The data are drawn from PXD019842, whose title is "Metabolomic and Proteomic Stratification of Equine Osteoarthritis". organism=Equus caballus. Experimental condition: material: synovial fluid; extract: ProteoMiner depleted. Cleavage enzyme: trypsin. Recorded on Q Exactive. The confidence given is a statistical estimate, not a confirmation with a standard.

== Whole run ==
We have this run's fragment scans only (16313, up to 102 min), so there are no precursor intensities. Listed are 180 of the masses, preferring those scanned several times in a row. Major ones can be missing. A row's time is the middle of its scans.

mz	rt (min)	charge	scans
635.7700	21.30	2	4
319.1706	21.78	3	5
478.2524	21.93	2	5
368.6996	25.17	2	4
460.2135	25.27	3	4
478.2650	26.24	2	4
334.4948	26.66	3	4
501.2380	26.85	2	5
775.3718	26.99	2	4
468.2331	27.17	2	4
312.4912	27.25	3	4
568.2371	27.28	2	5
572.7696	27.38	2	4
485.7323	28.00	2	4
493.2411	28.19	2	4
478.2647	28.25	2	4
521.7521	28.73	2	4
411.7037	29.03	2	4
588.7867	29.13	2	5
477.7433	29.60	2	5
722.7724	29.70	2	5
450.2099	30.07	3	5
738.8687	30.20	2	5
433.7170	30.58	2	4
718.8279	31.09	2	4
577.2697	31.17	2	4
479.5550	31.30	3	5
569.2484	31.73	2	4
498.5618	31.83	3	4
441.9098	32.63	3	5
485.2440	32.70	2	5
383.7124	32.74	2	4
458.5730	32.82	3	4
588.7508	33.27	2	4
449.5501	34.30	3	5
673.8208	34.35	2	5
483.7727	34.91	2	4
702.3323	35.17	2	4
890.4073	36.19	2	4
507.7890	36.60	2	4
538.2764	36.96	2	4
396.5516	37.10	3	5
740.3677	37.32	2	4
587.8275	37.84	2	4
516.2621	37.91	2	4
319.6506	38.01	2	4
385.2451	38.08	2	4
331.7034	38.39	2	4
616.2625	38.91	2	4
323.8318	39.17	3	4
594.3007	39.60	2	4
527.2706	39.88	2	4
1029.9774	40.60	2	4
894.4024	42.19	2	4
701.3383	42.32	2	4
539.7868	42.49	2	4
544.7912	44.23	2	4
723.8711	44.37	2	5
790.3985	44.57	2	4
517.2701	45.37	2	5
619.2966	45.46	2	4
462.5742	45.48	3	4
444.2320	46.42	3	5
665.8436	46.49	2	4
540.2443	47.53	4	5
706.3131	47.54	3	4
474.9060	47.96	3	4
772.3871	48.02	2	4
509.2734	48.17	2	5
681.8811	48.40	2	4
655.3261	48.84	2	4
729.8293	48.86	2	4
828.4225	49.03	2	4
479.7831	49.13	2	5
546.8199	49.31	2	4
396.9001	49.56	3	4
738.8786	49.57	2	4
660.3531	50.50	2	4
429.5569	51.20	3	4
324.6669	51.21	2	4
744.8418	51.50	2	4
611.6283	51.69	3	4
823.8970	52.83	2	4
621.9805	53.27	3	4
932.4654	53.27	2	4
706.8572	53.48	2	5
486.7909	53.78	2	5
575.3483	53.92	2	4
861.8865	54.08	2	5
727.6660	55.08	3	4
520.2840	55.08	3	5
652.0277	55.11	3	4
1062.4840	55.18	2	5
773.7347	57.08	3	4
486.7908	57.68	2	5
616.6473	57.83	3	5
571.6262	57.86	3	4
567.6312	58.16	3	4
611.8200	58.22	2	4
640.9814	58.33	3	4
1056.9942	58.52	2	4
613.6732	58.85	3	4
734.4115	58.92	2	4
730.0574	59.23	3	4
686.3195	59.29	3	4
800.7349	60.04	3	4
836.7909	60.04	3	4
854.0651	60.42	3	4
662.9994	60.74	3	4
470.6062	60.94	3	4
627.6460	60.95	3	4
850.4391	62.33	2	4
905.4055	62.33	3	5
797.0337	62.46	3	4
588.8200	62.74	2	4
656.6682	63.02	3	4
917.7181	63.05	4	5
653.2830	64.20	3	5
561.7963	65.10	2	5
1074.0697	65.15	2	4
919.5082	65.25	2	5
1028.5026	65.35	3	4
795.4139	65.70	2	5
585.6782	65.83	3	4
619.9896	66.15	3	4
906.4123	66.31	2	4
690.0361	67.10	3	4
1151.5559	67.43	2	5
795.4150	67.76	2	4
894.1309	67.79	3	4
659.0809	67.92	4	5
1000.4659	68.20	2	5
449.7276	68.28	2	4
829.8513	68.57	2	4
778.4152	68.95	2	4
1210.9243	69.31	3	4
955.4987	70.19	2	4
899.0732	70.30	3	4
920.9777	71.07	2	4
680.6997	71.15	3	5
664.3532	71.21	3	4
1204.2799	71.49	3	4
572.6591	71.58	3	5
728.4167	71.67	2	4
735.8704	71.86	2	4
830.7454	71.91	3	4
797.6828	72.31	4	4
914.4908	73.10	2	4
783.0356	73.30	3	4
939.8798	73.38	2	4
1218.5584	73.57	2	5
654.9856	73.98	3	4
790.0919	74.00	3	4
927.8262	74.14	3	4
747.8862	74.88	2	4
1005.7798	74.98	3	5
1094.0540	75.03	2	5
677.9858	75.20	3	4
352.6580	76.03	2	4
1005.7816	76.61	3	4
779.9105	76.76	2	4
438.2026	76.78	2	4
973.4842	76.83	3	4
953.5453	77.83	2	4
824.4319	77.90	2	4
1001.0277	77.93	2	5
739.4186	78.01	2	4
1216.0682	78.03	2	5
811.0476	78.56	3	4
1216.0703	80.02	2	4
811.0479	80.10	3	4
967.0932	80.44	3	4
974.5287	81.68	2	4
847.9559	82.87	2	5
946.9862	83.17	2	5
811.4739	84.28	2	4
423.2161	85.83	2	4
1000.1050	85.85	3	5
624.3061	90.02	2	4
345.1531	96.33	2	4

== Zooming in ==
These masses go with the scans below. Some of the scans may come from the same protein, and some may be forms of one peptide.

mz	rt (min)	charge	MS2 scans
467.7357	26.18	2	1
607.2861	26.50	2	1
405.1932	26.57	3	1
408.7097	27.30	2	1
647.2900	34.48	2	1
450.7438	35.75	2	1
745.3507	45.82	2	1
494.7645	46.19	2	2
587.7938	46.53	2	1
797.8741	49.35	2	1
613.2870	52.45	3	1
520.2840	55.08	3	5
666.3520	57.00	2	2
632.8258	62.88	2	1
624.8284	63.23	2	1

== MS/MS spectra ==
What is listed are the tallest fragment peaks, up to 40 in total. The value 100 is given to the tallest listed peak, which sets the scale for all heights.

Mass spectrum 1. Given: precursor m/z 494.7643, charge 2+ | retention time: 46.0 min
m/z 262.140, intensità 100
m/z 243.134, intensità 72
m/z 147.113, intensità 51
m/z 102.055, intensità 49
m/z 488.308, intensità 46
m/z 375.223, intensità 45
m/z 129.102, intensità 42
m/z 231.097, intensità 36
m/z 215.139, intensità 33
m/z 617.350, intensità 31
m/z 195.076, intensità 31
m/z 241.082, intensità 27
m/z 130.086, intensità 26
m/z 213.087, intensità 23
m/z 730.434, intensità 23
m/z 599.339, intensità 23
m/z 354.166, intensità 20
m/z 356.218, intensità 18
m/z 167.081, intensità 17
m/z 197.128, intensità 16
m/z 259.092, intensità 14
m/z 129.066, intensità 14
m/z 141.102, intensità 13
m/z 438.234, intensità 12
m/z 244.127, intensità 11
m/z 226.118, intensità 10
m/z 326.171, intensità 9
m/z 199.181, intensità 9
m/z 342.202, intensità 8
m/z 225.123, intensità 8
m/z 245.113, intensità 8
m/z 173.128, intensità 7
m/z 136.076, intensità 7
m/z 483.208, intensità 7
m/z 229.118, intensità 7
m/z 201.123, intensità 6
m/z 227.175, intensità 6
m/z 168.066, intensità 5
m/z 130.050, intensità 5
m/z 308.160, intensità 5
Putative IDs:
  EELELLDK (near certain)
From: Serpin family A member 3 (SERPINA3, F6ZLR1)
Peak assignments:
mz,ion
102.055,a1
129.102,y1-H2O
130.086,y1-NH3
147.113,y1
199.181,int. LL-CO
201.123,int. LD-CO
215.139,int. EL-CO
225.123,int. EL-H2O
227.175,int. LL
229.118,int. LD
231.097,a2
241.082,b2-H2O
243.134,int. EL
244.127,y2-H2O
245.113,y2-NH3
259.092,b2
262.140,y2
342.202,int. LLD
354.166,b3-H2O
356.218,int. LEL
375.223,y3
483.208,b4-H2O
488.308,y4
599.339,y5-H2O
617.350,y5
730.434,y6

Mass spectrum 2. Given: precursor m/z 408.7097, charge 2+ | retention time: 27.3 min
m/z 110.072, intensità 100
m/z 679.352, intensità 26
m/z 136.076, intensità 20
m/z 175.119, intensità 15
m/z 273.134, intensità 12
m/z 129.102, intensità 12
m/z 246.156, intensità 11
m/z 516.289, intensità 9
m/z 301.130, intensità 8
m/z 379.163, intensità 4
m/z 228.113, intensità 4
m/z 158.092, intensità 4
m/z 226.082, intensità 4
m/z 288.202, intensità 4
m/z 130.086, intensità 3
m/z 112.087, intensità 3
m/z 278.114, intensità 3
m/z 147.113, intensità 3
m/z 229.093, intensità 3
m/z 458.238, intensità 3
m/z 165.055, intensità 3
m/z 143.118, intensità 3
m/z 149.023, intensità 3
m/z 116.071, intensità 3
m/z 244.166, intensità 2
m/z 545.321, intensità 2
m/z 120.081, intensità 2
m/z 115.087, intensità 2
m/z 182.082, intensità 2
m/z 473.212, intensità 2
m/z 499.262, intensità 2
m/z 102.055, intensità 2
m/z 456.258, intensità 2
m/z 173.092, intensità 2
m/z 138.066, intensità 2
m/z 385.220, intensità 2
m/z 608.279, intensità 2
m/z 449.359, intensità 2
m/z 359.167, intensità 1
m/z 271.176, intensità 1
Putative IDs:
  HYGNLGR (very likely)
From: Amyloid protein-binding protein 2 (APPBP2, A0A3Q2HMN8)
Peak assignments:
mz,ion
110.072,imm. H
112.087,imm. R-NH3
136.076,imm. Y
158.092,y1-NH3
175.119,y1
273.134,a2
301.130,b2
499.262,y5-NH3
516.289,y5
679.352,y6

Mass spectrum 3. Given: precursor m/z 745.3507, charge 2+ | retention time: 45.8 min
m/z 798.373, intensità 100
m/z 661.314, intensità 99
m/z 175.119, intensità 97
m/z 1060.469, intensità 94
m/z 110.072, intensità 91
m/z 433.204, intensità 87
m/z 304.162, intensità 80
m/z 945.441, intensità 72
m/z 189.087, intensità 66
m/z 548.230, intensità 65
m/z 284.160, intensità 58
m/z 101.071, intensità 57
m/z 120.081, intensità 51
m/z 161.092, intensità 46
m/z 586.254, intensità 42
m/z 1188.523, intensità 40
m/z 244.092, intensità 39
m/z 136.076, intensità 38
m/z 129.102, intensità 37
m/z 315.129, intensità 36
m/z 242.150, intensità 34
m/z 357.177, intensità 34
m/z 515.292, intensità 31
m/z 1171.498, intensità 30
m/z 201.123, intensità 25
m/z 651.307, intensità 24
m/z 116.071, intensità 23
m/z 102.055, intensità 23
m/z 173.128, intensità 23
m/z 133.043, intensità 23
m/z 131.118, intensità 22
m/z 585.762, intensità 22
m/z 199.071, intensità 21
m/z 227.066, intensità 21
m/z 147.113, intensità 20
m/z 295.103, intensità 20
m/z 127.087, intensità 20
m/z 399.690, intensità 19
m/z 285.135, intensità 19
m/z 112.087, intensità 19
Putative IDs:
  TSLQDFHLDEER (near certain)
From: Serpin family F member 1 (SERPINF1, A0A9L0TIY3)
Peak assignments:
mz,ion
101.071,imm. Q
102.055,imm. E
110.072,imm. H
112.087,imm. R-NH3
120.081,imm. F
161.092,a2
173.128,int. SL-CO
175.119,y1
189.087,b2
201.123,int. SL
242.150,int. LQ
244.092,int. QD
284.160,b3-H2O
285.135,int. FH
304.162,y2
357.177,int. LQD
399.690,y6 2+
433.204,y3
548.230,y4
585.762,y9-H2O 2+
586.254,y9-NH3 2+
651.307,y10 2+
661.314,y5
798.373,y6
945.441,y7
1060.469,y8
1171.498,y9-NH3
1188.523,y9

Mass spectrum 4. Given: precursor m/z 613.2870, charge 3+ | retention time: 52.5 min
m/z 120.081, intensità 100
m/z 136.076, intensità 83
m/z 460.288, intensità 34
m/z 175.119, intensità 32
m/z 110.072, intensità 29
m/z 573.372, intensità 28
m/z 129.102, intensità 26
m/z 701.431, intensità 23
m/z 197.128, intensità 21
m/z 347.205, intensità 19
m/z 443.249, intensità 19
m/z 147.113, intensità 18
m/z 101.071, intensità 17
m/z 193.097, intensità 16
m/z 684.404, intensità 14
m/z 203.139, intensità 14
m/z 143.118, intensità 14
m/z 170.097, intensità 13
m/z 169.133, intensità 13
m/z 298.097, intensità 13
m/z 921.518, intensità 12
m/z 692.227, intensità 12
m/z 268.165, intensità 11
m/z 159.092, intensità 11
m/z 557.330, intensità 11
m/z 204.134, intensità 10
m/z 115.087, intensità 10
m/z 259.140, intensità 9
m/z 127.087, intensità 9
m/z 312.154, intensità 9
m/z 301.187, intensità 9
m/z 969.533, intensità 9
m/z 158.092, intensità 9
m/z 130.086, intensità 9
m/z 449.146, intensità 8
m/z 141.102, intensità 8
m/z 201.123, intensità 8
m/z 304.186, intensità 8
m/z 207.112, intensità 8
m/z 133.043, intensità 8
Putative IDs:
  FSC[Carbamidomethyl]HC[Carbamidomethyl]PQGYQLLATR (near certain)
From: EGF-containing fibulin-like extracellular matrix protein 2 (EFEMP2, A0A5F5PL54)
Peak assignments:
mz,ion
101.071,imm. Q
110.072,imm. H
120.081,imm. F
133.043,imm. C(cam)
136.076,imm. Y
158.092,y1-NH3
175.119,y1
207.112,a2
259.140,y2-NH3
298.097,int. C[Carbamidomethyl]H
347.205,y3
460.288,y4
573.372,y5
684.404,y6-NH3
692.227,b5
701.431,y6
921.518,y8

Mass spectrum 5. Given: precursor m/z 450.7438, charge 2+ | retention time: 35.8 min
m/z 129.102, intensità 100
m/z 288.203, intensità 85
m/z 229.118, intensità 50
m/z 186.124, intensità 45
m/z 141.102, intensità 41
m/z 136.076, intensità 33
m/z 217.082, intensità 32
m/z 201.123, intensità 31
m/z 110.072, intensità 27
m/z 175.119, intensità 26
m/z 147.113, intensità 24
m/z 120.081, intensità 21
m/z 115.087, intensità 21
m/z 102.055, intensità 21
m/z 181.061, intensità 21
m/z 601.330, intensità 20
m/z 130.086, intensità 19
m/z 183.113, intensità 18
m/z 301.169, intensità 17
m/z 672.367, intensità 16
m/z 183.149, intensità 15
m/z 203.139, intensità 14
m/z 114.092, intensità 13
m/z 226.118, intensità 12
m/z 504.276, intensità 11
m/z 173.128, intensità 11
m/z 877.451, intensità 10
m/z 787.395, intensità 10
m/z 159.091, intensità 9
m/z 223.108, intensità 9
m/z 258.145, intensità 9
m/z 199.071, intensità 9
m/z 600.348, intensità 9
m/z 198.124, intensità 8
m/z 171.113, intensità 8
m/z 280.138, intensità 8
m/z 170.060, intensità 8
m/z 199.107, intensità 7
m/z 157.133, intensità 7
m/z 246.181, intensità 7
Putative IDs:
  LDAPTN[Deamidated]LR (near certain)
From: Fibronectin (FN1, Q28377)
Peak assignments:
mz,ion
175.119,y1
201.123,a2
229.118,b2
288.203,y2
301.169,y5 2+
504.276,y4
601.330,y5
672.367,y6
787.395,y7

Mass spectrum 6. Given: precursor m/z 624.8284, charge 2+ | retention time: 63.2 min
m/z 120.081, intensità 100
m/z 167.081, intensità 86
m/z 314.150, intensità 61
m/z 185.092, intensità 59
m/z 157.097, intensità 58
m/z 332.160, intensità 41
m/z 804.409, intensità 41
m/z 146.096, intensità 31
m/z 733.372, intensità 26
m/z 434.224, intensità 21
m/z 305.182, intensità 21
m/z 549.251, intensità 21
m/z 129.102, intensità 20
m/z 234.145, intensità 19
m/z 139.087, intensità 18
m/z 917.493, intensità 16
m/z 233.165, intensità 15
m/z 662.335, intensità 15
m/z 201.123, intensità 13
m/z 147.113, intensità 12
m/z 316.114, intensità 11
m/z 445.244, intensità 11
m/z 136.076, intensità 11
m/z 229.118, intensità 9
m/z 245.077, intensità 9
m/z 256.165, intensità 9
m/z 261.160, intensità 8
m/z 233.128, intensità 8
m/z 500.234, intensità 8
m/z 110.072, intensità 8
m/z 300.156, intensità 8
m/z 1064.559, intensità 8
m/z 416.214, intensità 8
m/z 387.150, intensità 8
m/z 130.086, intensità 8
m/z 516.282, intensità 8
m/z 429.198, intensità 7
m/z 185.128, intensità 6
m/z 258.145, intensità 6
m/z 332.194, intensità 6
Putative IDs:
  SMLLAAQQVC[Carbamidomethyl]K (near certain)
From: Transcription factor AP-2 gamma (TFAP2C, A0A3Q2IAY0)
Peak assignments:
mz,ion
129.102,y1-H2O
130.086,y1-NH3
147.113,y1
256.165,int. LAA
314.150,b3-H2O
332.160,b3
445.244,b4
516.282,b5
662.335,y5
733.372,y6
804.409,y7
917.493,y8

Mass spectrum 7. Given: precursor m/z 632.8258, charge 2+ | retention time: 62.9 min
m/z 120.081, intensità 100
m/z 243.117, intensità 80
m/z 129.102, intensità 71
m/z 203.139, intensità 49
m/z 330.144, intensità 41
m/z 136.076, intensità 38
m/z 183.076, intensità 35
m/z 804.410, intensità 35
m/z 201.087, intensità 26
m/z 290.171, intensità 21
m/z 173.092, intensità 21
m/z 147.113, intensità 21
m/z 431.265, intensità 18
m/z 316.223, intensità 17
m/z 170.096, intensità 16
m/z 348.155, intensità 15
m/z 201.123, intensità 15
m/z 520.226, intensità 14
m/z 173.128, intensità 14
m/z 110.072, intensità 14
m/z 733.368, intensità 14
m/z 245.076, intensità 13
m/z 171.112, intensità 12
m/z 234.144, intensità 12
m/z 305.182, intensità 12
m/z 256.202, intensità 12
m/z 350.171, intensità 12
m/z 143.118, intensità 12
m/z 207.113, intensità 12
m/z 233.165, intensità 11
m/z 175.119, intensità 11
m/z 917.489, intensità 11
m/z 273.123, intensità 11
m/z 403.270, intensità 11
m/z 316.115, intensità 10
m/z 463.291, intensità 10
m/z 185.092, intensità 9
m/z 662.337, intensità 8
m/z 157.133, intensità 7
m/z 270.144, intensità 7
Relative to scan 6, the neutral mass is about 15.99 Da heavier. The peaks in common include that scan's y1, y5, y6, y7 and y8. Moved by the same mass: that scan's b3 to 348.155.
Putative IDs:
  SM[Oxidation]LLAAQQVC[Carbamidomethyl]K (very likely)
  SLM[Oxidation]LAAQQVC[Carbamidomethyl]K (long shot)
Two adjacent residues could be the other way round.
From: Transcription factor AP-2 gamma (TFAP2C, A0A3Q2IAY0)
Peak assignments for the leading candidate:
mz,ion
129.102,y1-H2O
147.113,y1
330.144,b3-H2O
348.155,b3
662.337,y5
733.368,y6
804.410,y7
917.489,y8

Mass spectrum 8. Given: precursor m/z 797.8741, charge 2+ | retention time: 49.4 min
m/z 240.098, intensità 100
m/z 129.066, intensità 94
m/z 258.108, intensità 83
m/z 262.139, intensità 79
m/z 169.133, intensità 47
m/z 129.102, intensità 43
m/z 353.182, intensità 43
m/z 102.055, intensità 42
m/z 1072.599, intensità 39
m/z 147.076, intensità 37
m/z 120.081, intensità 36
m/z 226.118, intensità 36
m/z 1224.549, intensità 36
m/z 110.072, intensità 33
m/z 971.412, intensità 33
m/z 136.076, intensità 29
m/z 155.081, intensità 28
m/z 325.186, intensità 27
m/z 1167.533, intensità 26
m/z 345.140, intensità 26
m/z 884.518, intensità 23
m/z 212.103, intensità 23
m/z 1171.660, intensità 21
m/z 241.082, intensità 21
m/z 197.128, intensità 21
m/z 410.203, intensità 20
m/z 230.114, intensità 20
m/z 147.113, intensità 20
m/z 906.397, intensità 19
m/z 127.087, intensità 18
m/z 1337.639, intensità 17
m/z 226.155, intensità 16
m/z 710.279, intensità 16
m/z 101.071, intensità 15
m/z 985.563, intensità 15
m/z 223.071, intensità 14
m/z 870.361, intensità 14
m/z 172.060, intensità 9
Putative IDs:
  EQLGPVTQDFW[Dioxidation]DK (very likely)
From: Apolipoprotein A-I (APOA1, A0A9L0RR06)
Peak assignments:
mz,ion
101.071,imm. Q
102.055,a1
120.081,imm. F
127.087,int. GP-CO
129.102,y1-H2O
147.113,y1
155.081,int. GP
169.133,int. PV-CO
197.128,int. PV
230.114,a2
240.098,b2-H2O
241.082,b2-NH3
258.108,b2
262.139,y2
345.140,int. TQD
353.182,b3-H2O
410.203,b4-H2O
870.361,y6
971.412,y7
1167.533,y9
1224.549,y10
1337.639,y11

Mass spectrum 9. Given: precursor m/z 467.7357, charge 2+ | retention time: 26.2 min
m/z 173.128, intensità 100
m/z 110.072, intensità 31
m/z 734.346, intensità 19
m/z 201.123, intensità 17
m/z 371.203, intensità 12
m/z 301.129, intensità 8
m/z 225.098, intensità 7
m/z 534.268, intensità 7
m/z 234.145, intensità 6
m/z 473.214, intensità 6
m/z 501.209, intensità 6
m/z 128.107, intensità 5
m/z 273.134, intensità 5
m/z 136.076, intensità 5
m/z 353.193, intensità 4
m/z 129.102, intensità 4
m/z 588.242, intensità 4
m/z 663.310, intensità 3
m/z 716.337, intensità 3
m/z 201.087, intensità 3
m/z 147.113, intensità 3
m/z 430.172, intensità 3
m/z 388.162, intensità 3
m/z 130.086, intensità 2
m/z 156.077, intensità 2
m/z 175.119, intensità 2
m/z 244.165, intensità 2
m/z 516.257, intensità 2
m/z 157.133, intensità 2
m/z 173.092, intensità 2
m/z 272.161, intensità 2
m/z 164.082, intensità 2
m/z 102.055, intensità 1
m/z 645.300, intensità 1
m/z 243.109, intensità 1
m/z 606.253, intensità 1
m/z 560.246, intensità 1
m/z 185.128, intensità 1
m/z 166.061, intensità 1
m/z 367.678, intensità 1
Putative IDs:
  SLAEYHSK (near certain)
From: Apolipoprotein A-I (APOA1, A0A9L0RR06)
Peak assignments:
mz,ion
102.055,imm. E
110.072,imm. H
129.102,y1-H2O
130.086,y1-NH3
136.076,imm. Y
147.113,y1
157.133,int. LA-CO
173.092,int. AE-CO
173.128,a2
185.128,int. LA
201.087,int. AE
201.123,b2
225.098,int. HS
234.145,y2
244.165,a3
272.161,b3
273.134,int. YH-CO
301.129,int. YH
353.193,y3-H2O
367.678,y6 2+
371.203,y3
388.162,int. YHS
430.172,int. EYH
501.209,int. AEYH
516.257,y4-H2O
534.268,y4
645.300,y5-H2O
663.310,y5
716.337,y6-H2O
734.346,y6

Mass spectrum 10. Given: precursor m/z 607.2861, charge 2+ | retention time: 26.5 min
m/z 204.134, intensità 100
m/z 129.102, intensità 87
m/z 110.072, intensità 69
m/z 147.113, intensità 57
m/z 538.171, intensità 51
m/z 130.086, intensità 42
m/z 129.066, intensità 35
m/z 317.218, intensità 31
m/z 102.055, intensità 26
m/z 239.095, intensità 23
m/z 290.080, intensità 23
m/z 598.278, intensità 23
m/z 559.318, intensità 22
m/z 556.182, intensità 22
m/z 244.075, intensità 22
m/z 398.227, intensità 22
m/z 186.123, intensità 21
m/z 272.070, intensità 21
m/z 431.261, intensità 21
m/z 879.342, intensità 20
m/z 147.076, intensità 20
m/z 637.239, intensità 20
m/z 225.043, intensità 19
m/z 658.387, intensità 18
Putative IDs:
  EC[Carbamidomethyl]EHVQNLGK (near certain)
From: Afamin (AFM, F7B3I5)
Peak assignments:
mz,ion
102.055,a1
110.072,imm. H
129.102,y1-H2O
130.086,y1-NH3
147.113,y1
186.123,y2-H2O
204.134,y2
272.070,b2-H2O
290.080,b2
317.218,y3
398.227,y7 2+
431.261,y4
538.171,b4-H2O
556.182,b4
559.318,y5
598.278,prec-H2O 2+
637.239,b5-H2O
658.387,y6
879.342,b7-H2O

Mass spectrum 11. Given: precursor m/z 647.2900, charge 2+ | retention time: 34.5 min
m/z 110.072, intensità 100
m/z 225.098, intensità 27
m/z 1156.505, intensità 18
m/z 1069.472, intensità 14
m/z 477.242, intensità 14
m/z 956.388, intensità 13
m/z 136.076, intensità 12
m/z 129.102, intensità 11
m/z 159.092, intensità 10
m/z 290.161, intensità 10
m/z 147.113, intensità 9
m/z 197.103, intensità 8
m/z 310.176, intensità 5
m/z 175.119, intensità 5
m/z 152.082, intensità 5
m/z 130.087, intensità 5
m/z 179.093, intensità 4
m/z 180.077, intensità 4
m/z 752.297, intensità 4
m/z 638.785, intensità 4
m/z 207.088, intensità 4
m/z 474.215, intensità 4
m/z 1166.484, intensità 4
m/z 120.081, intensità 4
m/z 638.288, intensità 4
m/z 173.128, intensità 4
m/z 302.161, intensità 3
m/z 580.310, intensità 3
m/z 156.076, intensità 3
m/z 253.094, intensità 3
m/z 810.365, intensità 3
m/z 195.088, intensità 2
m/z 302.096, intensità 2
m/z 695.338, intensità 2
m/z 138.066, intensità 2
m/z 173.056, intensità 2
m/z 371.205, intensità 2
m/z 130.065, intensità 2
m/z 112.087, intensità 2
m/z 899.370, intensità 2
Putative IDs:
  HSLGFC[Carbamidomethyl]DTNSR (very likely)
From: Complement C1q subcomponent subunit A (C1QA, A0A9L0RPF6)
Peak assignments:
mz,ion
110.072,imm. H
112.087,imm. R-NH3
120.081,imm. F
175.119,y1
197.103,a2
207.088,b2-H2O
225.098,b2
477.242,y4
752.297,y6
899.370,y7
956.388,y8
1069.472,y9
1156.505,y10

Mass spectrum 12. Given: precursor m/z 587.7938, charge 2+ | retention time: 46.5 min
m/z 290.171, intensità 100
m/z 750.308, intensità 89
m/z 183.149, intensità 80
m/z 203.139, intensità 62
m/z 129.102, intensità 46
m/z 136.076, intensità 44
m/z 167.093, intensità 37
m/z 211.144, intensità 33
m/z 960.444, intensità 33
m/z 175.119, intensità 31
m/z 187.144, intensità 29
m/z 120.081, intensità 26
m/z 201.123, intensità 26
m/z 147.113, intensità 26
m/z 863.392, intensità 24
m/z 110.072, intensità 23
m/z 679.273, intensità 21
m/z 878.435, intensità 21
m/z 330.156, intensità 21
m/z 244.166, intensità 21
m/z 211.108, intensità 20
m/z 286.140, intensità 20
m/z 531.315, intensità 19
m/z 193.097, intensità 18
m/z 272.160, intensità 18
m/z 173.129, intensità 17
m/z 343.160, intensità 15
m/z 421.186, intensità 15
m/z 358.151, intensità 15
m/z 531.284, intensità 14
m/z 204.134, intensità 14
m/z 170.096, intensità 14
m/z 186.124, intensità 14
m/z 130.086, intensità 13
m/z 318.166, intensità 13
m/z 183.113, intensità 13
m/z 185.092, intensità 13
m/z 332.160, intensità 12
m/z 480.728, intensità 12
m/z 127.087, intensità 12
Putative IDs:
  LTPLAEEMRD (near certain)
From: Apolipoprotein A-I (APOA1, A0A9L0RR06)
Peak assignments:
mz,ion
187.144,a2
421.186,y3
480.728,y8 2+
679.273,y5
750.308,y6
863.392,y7
960.444,y8

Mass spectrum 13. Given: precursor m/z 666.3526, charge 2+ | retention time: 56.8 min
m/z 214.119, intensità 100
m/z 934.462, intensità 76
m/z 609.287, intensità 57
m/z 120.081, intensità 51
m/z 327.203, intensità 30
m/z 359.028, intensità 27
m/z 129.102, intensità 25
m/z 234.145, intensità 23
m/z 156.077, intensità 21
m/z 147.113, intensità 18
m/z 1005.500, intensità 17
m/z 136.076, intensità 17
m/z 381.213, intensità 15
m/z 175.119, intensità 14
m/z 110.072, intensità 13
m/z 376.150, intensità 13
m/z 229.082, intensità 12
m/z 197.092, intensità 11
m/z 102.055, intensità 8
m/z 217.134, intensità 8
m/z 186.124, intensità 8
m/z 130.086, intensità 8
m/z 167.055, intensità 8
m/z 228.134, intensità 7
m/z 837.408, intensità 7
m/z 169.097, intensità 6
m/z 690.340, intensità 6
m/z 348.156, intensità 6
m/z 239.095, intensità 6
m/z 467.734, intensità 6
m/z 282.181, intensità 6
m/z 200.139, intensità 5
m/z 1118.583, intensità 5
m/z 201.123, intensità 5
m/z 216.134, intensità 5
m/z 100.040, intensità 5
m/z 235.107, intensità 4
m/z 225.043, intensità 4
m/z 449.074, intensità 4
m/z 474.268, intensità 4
Putative IDs:
  VNLAPFSEE[Carbamidomethyl]LR (likely)
From: Apolipoprotein A-I (APOA1, A0A9L0RR06), if the peptide is right
Peak assignments:
mz,ion
102.055,imm. E
120.081,imm. F
169.097,int. AP
175.119,y1
186.124,a2
197.092,b2-NH3
200.139,int. NL-CO
214.119,b2
228.134,int. NL
235.107,int. FS
282.181,int. LAP
327.203,b3
381.213,b4-NH3
467.734,y7 2+
474.268,y3
690.340,y5
837.408,y6
934.462,y7
1005.500,y8
1118.583,y9

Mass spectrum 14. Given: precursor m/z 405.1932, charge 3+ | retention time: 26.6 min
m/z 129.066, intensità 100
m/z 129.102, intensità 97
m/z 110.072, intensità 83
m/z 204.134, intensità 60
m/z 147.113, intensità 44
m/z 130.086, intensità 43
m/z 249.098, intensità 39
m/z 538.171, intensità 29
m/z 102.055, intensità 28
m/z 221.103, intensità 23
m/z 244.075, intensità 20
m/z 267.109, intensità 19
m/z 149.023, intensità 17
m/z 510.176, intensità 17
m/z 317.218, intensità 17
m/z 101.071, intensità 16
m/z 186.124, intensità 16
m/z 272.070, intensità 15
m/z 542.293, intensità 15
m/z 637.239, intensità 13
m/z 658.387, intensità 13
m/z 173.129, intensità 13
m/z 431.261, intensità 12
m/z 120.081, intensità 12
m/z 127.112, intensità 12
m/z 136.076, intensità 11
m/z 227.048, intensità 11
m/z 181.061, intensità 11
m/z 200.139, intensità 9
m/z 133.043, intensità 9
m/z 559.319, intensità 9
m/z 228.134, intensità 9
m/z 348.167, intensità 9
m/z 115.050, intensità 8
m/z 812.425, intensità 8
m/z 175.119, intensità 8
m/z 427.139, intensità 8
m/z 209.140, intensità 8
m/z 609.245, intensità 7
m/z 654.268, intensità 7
The same neutral mass as scan 10, in a different charge state and at about the same time. The peaks in common include scan 10's y1, y2, y3, y4, y5 and y6.
Putative IDs:
  EC[Carbamidomethyl]EHVQNLGK (near certain)
From: Afamin (AFM, F7B3I5)
Peak assignments:
mz,ion
101.071,imm. Q
102.055,a1
110.072,imm. H
129.102,y1-H2O
130.086,y1-NH3
133.043,imm. C(cam)
147.113,y1
186.124,y2-H2O
200.139,int. VQ-CO
204.134,y2
228.134,int. VQ
249.098,int. EH-H2O
267.109,int. EH
272.070,b2-H2O
317.218,y3
427.139,int. C[Carbamidomethyl]EH
431.261,y4
538.171,b4-H2O
542.293,y5-NH3
559.319,y5
637.239,b5-H2O
658.387,y6

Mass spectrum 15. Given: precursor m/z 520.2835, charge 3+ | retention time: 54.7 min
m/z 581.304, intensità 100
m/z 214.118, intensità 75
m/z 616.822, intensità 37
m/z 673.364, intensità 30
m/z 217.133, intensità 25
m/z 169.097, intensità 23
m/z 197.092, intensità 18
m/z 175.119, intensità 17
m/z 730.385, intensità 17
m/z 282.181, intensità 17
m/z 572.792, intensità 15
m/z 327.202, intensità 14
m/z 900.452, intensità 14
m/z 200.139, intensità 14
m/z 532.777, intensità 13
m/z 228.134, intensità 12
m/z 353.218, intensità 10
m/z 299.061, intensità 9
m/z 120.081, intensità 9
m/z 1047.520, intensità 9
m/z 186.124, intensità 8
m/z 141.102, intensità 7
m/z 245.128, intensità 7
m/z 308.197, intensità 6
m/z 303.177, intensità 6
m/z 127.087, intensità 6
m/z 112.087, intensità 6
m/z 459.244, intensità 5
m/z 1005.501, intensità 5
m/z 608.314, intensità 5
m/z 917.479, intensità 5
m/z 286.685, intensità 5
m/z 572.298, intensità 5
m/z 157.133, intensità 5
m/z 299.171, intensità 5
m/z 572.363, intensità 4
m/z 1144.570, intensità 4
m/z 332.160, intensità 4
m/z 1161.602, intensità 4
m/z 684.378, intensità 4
Putative IDs:
  VNLAPFSEELRQR (near certain)
From: Apolipoprotein A-I (APOA1, A0A9L0RR06)
Peak assignments:
mz,ion
112.087,imm. R-NH3
120.081,imm. F
141.102,int. AP-CO
169.097,int. AP
175.119,y1
186.124,a2
197.092,b2-NH3
200.139,int. NL-CO
214.118,b2
217.133,int. PF-CO
228.134,int. NL
245.128,int. PF
282.181,int. LAP
286.685,y4 2+
299.171,int. NLA
303.177,y2
327.202,b3
332.160,int. PFS
459.244,y7 2+
532.777,y8 2+
572.298,y9-H2O 2+
572.363,y4
572.792,y9-NH3 2+
581.304,y9 2+
608.314,y10-NH3 2+
616.822,y10 2+
673.364,y11 2+
684.378,y5-NH3
730.385,y12 2+
900.452,y7-NH3
917.479,y7
1047.520,y8-NH3
1144.570,y9-NH3
1161.602,y9

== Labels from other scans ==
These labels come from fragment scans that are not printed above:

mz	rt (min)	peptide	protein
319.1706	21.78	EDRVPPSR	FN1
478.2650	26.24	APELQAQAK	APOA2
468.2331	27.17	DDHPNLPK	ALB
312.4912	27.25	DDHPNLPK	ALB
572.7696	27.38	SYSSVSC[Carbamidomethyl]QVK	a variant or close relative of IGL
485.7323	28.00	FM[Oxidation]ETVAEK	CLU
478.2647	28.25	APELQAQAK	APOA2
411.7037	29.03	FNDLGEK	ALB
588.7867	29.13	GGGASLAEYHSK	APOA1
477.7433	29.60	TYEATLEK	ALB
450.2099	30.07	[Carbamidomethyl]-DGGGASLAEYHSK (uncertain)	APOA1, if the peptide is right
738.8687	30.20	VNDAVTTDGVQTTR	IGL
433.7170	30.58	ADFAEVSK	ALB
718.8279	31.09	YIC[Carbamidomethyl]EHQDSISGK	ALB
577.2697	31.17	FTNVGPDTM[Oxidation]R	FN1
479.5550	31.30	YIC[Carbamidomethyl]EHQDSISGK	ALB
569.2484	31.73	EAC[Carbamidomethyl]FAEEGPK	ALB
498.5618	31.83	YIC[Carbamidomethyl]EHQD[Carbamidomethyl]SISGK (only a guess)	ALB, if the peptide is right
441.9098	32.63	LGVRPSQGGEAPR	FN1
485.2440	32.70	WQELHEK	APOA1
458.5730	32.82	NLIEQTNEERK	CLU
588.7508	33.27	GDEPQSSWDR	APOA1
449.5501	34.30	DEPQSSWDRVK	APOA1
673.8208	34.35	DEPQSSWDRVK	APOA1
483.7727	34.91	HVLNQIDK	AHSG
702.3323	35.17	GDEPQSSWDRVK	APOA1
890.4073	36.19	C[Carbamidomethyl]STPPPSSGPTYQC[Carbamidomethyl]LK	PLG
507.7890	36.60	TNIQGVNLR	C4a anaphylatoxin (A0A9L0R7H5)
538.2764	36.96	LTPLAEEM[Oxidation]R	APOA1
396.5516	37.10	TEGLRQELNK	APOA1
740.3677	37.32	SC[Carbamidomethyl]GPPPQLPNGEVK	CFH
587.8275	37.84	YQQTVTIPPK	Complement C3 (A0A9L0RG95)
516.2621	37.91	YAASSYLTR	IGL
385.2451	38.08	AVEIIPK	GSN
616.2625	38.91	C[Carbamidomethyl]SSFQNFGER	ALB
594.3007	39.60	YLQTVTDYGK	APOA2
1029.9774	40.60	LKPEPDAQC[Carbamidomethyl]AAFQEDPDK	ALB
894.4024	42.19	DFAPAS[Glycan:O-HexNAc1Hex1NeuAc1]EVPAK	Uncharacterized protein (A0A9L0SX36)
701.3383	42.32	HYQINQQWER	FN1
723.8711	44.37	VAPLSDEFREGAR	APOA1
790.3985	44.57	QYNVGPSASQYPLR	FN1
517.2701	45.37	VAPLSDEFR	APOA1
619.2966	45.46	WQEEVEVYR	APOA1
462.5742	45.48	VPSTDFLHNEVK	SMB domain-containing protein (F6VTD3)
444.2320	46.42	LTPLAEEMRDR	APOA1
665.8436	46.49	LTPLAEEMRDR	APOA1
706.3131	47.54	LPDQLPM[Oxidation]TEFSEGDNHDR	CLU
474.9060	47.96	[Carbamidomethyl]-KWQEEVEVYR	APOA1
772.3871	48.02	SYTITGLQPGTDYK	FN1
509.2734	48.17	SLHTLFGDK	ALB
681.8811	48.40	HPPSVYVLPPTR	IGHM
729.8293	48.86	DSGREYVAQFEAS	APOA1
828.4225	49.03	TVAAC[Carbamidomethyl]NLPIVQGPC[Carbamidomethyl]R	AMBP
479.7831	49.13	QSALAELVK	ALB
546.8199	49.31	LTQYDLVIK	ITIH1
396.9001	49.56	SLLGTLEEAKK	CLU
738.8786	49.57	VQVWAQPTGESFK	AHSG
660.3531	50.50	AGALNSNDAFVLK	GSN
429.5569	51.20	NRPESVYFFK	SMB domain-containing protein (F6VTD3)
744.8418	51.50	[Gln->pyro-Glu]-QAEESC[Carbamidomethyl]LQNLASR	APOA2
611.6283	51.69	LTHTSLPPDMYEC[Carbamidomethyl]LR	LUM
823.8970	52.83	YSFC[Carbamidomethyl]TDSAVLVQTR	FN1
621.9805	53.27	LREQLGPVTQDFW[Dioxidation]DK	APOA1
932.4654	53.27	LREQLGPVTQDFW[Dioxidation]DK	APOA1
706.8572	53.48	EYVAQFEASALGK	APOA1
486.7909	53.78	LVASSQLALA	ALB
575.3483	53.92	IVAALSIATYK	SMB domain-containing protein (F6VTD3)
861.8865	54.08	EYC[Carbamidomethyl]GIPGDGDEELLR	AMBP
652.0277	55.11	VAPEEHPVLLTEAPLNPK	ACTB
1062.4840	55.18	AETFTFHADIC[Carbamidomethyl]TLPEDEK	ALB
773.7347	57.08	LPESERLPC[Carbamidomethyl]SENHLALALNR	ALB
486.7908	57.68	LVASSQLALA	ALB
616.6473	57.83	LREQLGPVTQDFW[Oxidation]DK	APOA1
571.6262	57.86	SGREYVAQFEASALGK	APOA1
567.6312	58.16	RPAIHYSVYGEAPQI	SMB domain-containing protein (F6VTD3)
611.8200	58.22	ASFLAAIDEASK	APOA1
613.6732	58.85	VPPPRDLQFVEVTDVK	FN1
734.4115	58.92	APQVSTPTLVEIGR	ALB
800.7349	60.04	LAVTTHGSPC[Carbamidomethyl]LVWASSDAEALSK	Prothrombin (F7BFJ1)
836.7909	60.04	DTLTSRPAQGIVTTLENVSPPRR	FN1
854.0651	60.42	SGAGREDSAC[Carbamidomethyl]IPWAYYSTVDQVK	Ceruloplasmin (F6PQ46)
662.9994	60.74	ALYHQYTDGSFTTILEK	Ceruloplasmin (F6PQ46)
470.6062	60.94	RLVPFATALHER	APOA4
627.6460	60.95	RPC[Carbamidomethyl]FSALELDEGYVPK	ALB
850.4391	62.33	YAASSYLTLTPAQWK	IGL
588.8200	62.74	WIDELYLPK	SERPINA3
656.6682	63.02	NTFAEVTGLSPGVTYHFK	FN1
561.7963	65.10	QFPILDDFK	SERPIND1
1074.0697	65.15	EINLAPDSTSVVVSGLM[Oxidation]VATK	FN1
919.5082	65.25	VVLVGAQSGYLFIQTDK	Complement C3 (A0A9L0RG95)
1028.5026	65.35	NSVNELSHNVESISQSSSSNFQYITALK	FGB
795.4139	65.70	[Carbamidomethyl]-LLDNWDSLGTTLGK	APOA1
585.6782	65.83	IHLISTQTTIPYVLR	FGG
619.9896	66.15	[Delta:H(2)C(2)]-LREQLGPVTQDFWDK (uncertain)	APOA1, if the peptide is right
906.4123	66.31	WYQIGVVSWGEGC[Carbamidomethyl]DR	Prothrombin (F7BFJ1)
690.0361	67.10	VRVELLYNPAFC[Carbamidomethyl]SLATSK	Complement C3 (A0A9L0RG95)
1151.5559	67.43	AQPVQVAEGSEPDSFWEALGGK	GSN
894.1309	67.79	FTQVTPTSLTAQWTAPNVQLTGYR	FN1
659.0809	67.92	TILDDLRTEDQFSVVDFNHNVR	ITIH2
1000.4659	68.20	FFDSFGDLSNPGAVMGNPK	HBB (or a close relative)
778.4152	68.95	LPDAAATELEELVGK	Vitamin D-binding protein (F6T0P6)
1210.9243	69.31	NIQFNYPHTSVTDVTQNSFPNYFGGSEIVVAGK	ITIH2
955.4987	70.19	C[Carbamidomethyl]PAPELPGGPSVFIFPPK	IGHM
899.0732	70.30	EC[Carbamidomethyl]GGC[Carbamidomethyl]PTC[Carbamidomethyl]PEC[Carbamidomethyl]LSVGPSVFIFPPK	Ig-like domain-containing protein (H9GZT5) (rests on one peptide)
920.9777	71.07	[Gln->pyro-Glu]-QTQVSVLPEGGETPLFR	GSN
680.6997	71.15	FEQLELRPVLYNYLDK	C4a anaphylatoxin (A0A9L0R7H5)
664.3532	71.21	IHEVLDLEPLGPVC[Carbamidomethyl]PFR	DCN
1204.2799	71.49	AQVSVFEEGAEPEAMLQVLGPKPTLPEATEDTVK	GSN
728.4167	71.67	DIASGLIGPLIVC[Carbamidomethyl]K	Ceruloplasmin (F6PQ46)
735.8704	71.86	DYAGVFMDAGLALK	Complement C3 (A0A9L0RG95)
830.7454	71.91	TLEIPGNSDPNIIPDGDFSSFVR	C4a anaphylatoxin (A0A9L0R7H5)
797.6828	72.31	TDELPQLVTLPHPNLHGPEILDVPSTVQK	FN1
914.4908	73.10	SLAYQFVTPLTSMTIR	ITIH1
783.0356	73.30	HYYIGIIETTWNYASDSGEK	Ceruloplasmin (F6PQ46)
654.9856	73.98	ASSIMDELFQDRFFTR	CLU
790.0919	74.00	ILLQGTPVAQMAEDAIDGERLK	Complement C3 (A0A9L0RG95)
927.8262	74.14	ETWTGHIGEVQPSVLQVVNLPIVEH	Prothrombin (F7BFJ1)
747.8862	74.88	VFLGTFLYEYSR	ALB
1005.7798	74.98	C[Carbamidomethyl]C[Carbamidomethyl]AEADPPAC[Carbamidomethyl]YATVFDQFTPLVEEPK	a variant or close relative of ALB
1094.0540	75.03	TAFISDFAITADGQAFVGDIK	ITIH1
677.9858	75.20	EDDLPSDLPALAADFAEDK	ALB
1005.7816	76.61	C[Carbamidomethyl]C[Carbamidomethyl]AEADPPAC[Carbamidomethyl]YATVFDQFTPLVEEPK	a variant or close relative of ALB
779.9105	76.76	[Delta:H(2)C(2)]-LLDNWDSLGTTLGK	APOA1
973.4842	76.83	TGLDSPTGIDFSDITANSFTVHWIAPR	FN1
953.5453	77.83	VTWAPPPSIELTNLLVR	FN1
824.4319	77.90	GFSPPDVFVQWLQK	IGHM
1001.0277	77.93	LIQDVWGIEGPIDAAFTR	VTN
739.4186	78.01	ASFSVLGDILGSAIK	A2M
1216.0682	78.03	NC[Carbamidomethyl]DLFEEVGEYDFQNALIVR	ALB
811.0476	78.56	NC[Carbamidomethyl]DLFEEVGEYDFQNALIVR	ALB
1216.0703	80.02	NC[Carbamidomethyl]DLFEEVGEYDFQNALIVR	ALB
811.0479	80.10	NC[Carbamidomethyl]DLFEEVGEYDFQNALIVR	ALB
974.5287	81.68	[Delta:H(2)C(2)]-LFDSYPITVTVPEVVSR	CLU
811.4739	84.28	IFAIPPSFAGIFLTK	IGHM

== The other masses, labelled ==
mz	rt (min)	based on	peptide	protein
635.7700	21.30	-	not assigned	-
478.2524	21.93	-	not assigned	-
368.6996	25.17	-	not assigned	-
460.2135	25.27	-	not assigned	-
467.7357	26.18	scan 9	SLAEYHSK	APOA1
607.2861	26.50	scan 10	EC[Carbamidomethyl]EHVQNLGK	AFM
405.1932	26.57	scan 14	EC[Carbamidomethyl]EHVQNLGK	AFM
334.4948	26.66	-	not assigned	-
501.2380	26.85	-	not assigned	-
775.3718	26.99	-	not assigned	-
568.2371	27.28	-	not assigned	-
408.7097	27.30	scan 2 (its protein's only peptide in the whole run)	HYGNLGR	APPBP2 (rests on one peptide)
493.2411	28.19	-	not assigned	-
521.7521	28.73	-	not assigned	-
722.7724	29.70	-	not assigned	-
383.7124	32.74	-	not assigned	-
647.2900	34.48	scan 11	HSLGFC[Carbamidomethyl]DTNSR	C1QA
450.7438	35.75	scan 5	LDAPTN[Deamidated]LR	FN1
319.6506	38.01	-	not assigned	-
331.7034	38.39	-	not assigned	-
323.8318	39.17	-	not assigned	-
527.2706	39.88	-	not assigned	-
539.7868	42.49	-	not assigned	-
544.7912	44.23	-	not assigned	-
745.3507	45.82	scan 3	TSLQDFHLDEER	SERPINF1
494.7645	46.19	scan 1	EELELLDK	SERPINA3
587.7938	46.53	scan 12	LTPLAEEMRD	APOA1
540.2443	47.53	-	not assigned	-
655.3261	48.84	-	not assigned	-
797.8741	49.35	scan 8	EQLGPVTQDFW[Dioxidation]DK	APOA1
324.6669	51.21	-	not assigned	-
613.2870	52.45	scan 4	FSC[Carbamidomethyl]HC[Carbamidomethyl]PQGYQLLATR	EFEMP2
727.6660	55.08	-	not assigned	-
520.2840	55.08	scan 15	VNLAPFSEELRQR	APOA1
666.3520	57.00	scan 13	VNLAPFSEE[Carbamidomethyl]LR (uncertain)	APOA1, if the peptide is right
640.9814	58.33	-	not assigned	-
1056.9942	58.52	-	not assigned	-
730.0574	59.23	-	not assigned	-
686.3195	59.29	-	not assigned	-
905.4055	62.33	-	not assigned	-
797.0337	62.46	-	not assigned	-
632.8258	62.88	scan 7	SM[Oxidation]LLAAQQVC[Carbamidomethyl]K	TFAP2C
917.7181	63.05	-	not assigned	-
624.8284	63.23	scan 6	SMLLAAQQVC[Carbamidomethyl]K	TFAP2C
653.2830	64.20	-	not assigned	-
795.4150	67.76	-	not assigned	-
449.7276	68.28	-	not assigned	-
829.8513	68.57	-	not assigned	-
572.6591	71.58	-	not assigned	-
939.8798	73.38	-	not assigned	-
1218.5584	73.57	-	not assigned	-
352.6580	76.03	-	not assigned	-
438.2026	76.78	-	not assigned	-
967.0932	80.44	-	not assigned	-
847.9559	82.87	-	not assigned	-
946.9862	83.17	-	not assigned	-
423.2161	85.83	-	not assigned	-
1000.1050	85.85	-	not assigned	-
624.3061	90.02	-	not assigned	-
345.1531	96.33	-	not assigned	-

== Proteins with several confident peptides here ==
- Scans 8, 9, 12 and 15: 4 peptides of Apolipoprotein A-I (APOA1, A0A9L0RR06). These scans cover residues 85-97, 149-158, 169-181 and 196-203 of its 251 residues. Scan 13 may belong here too.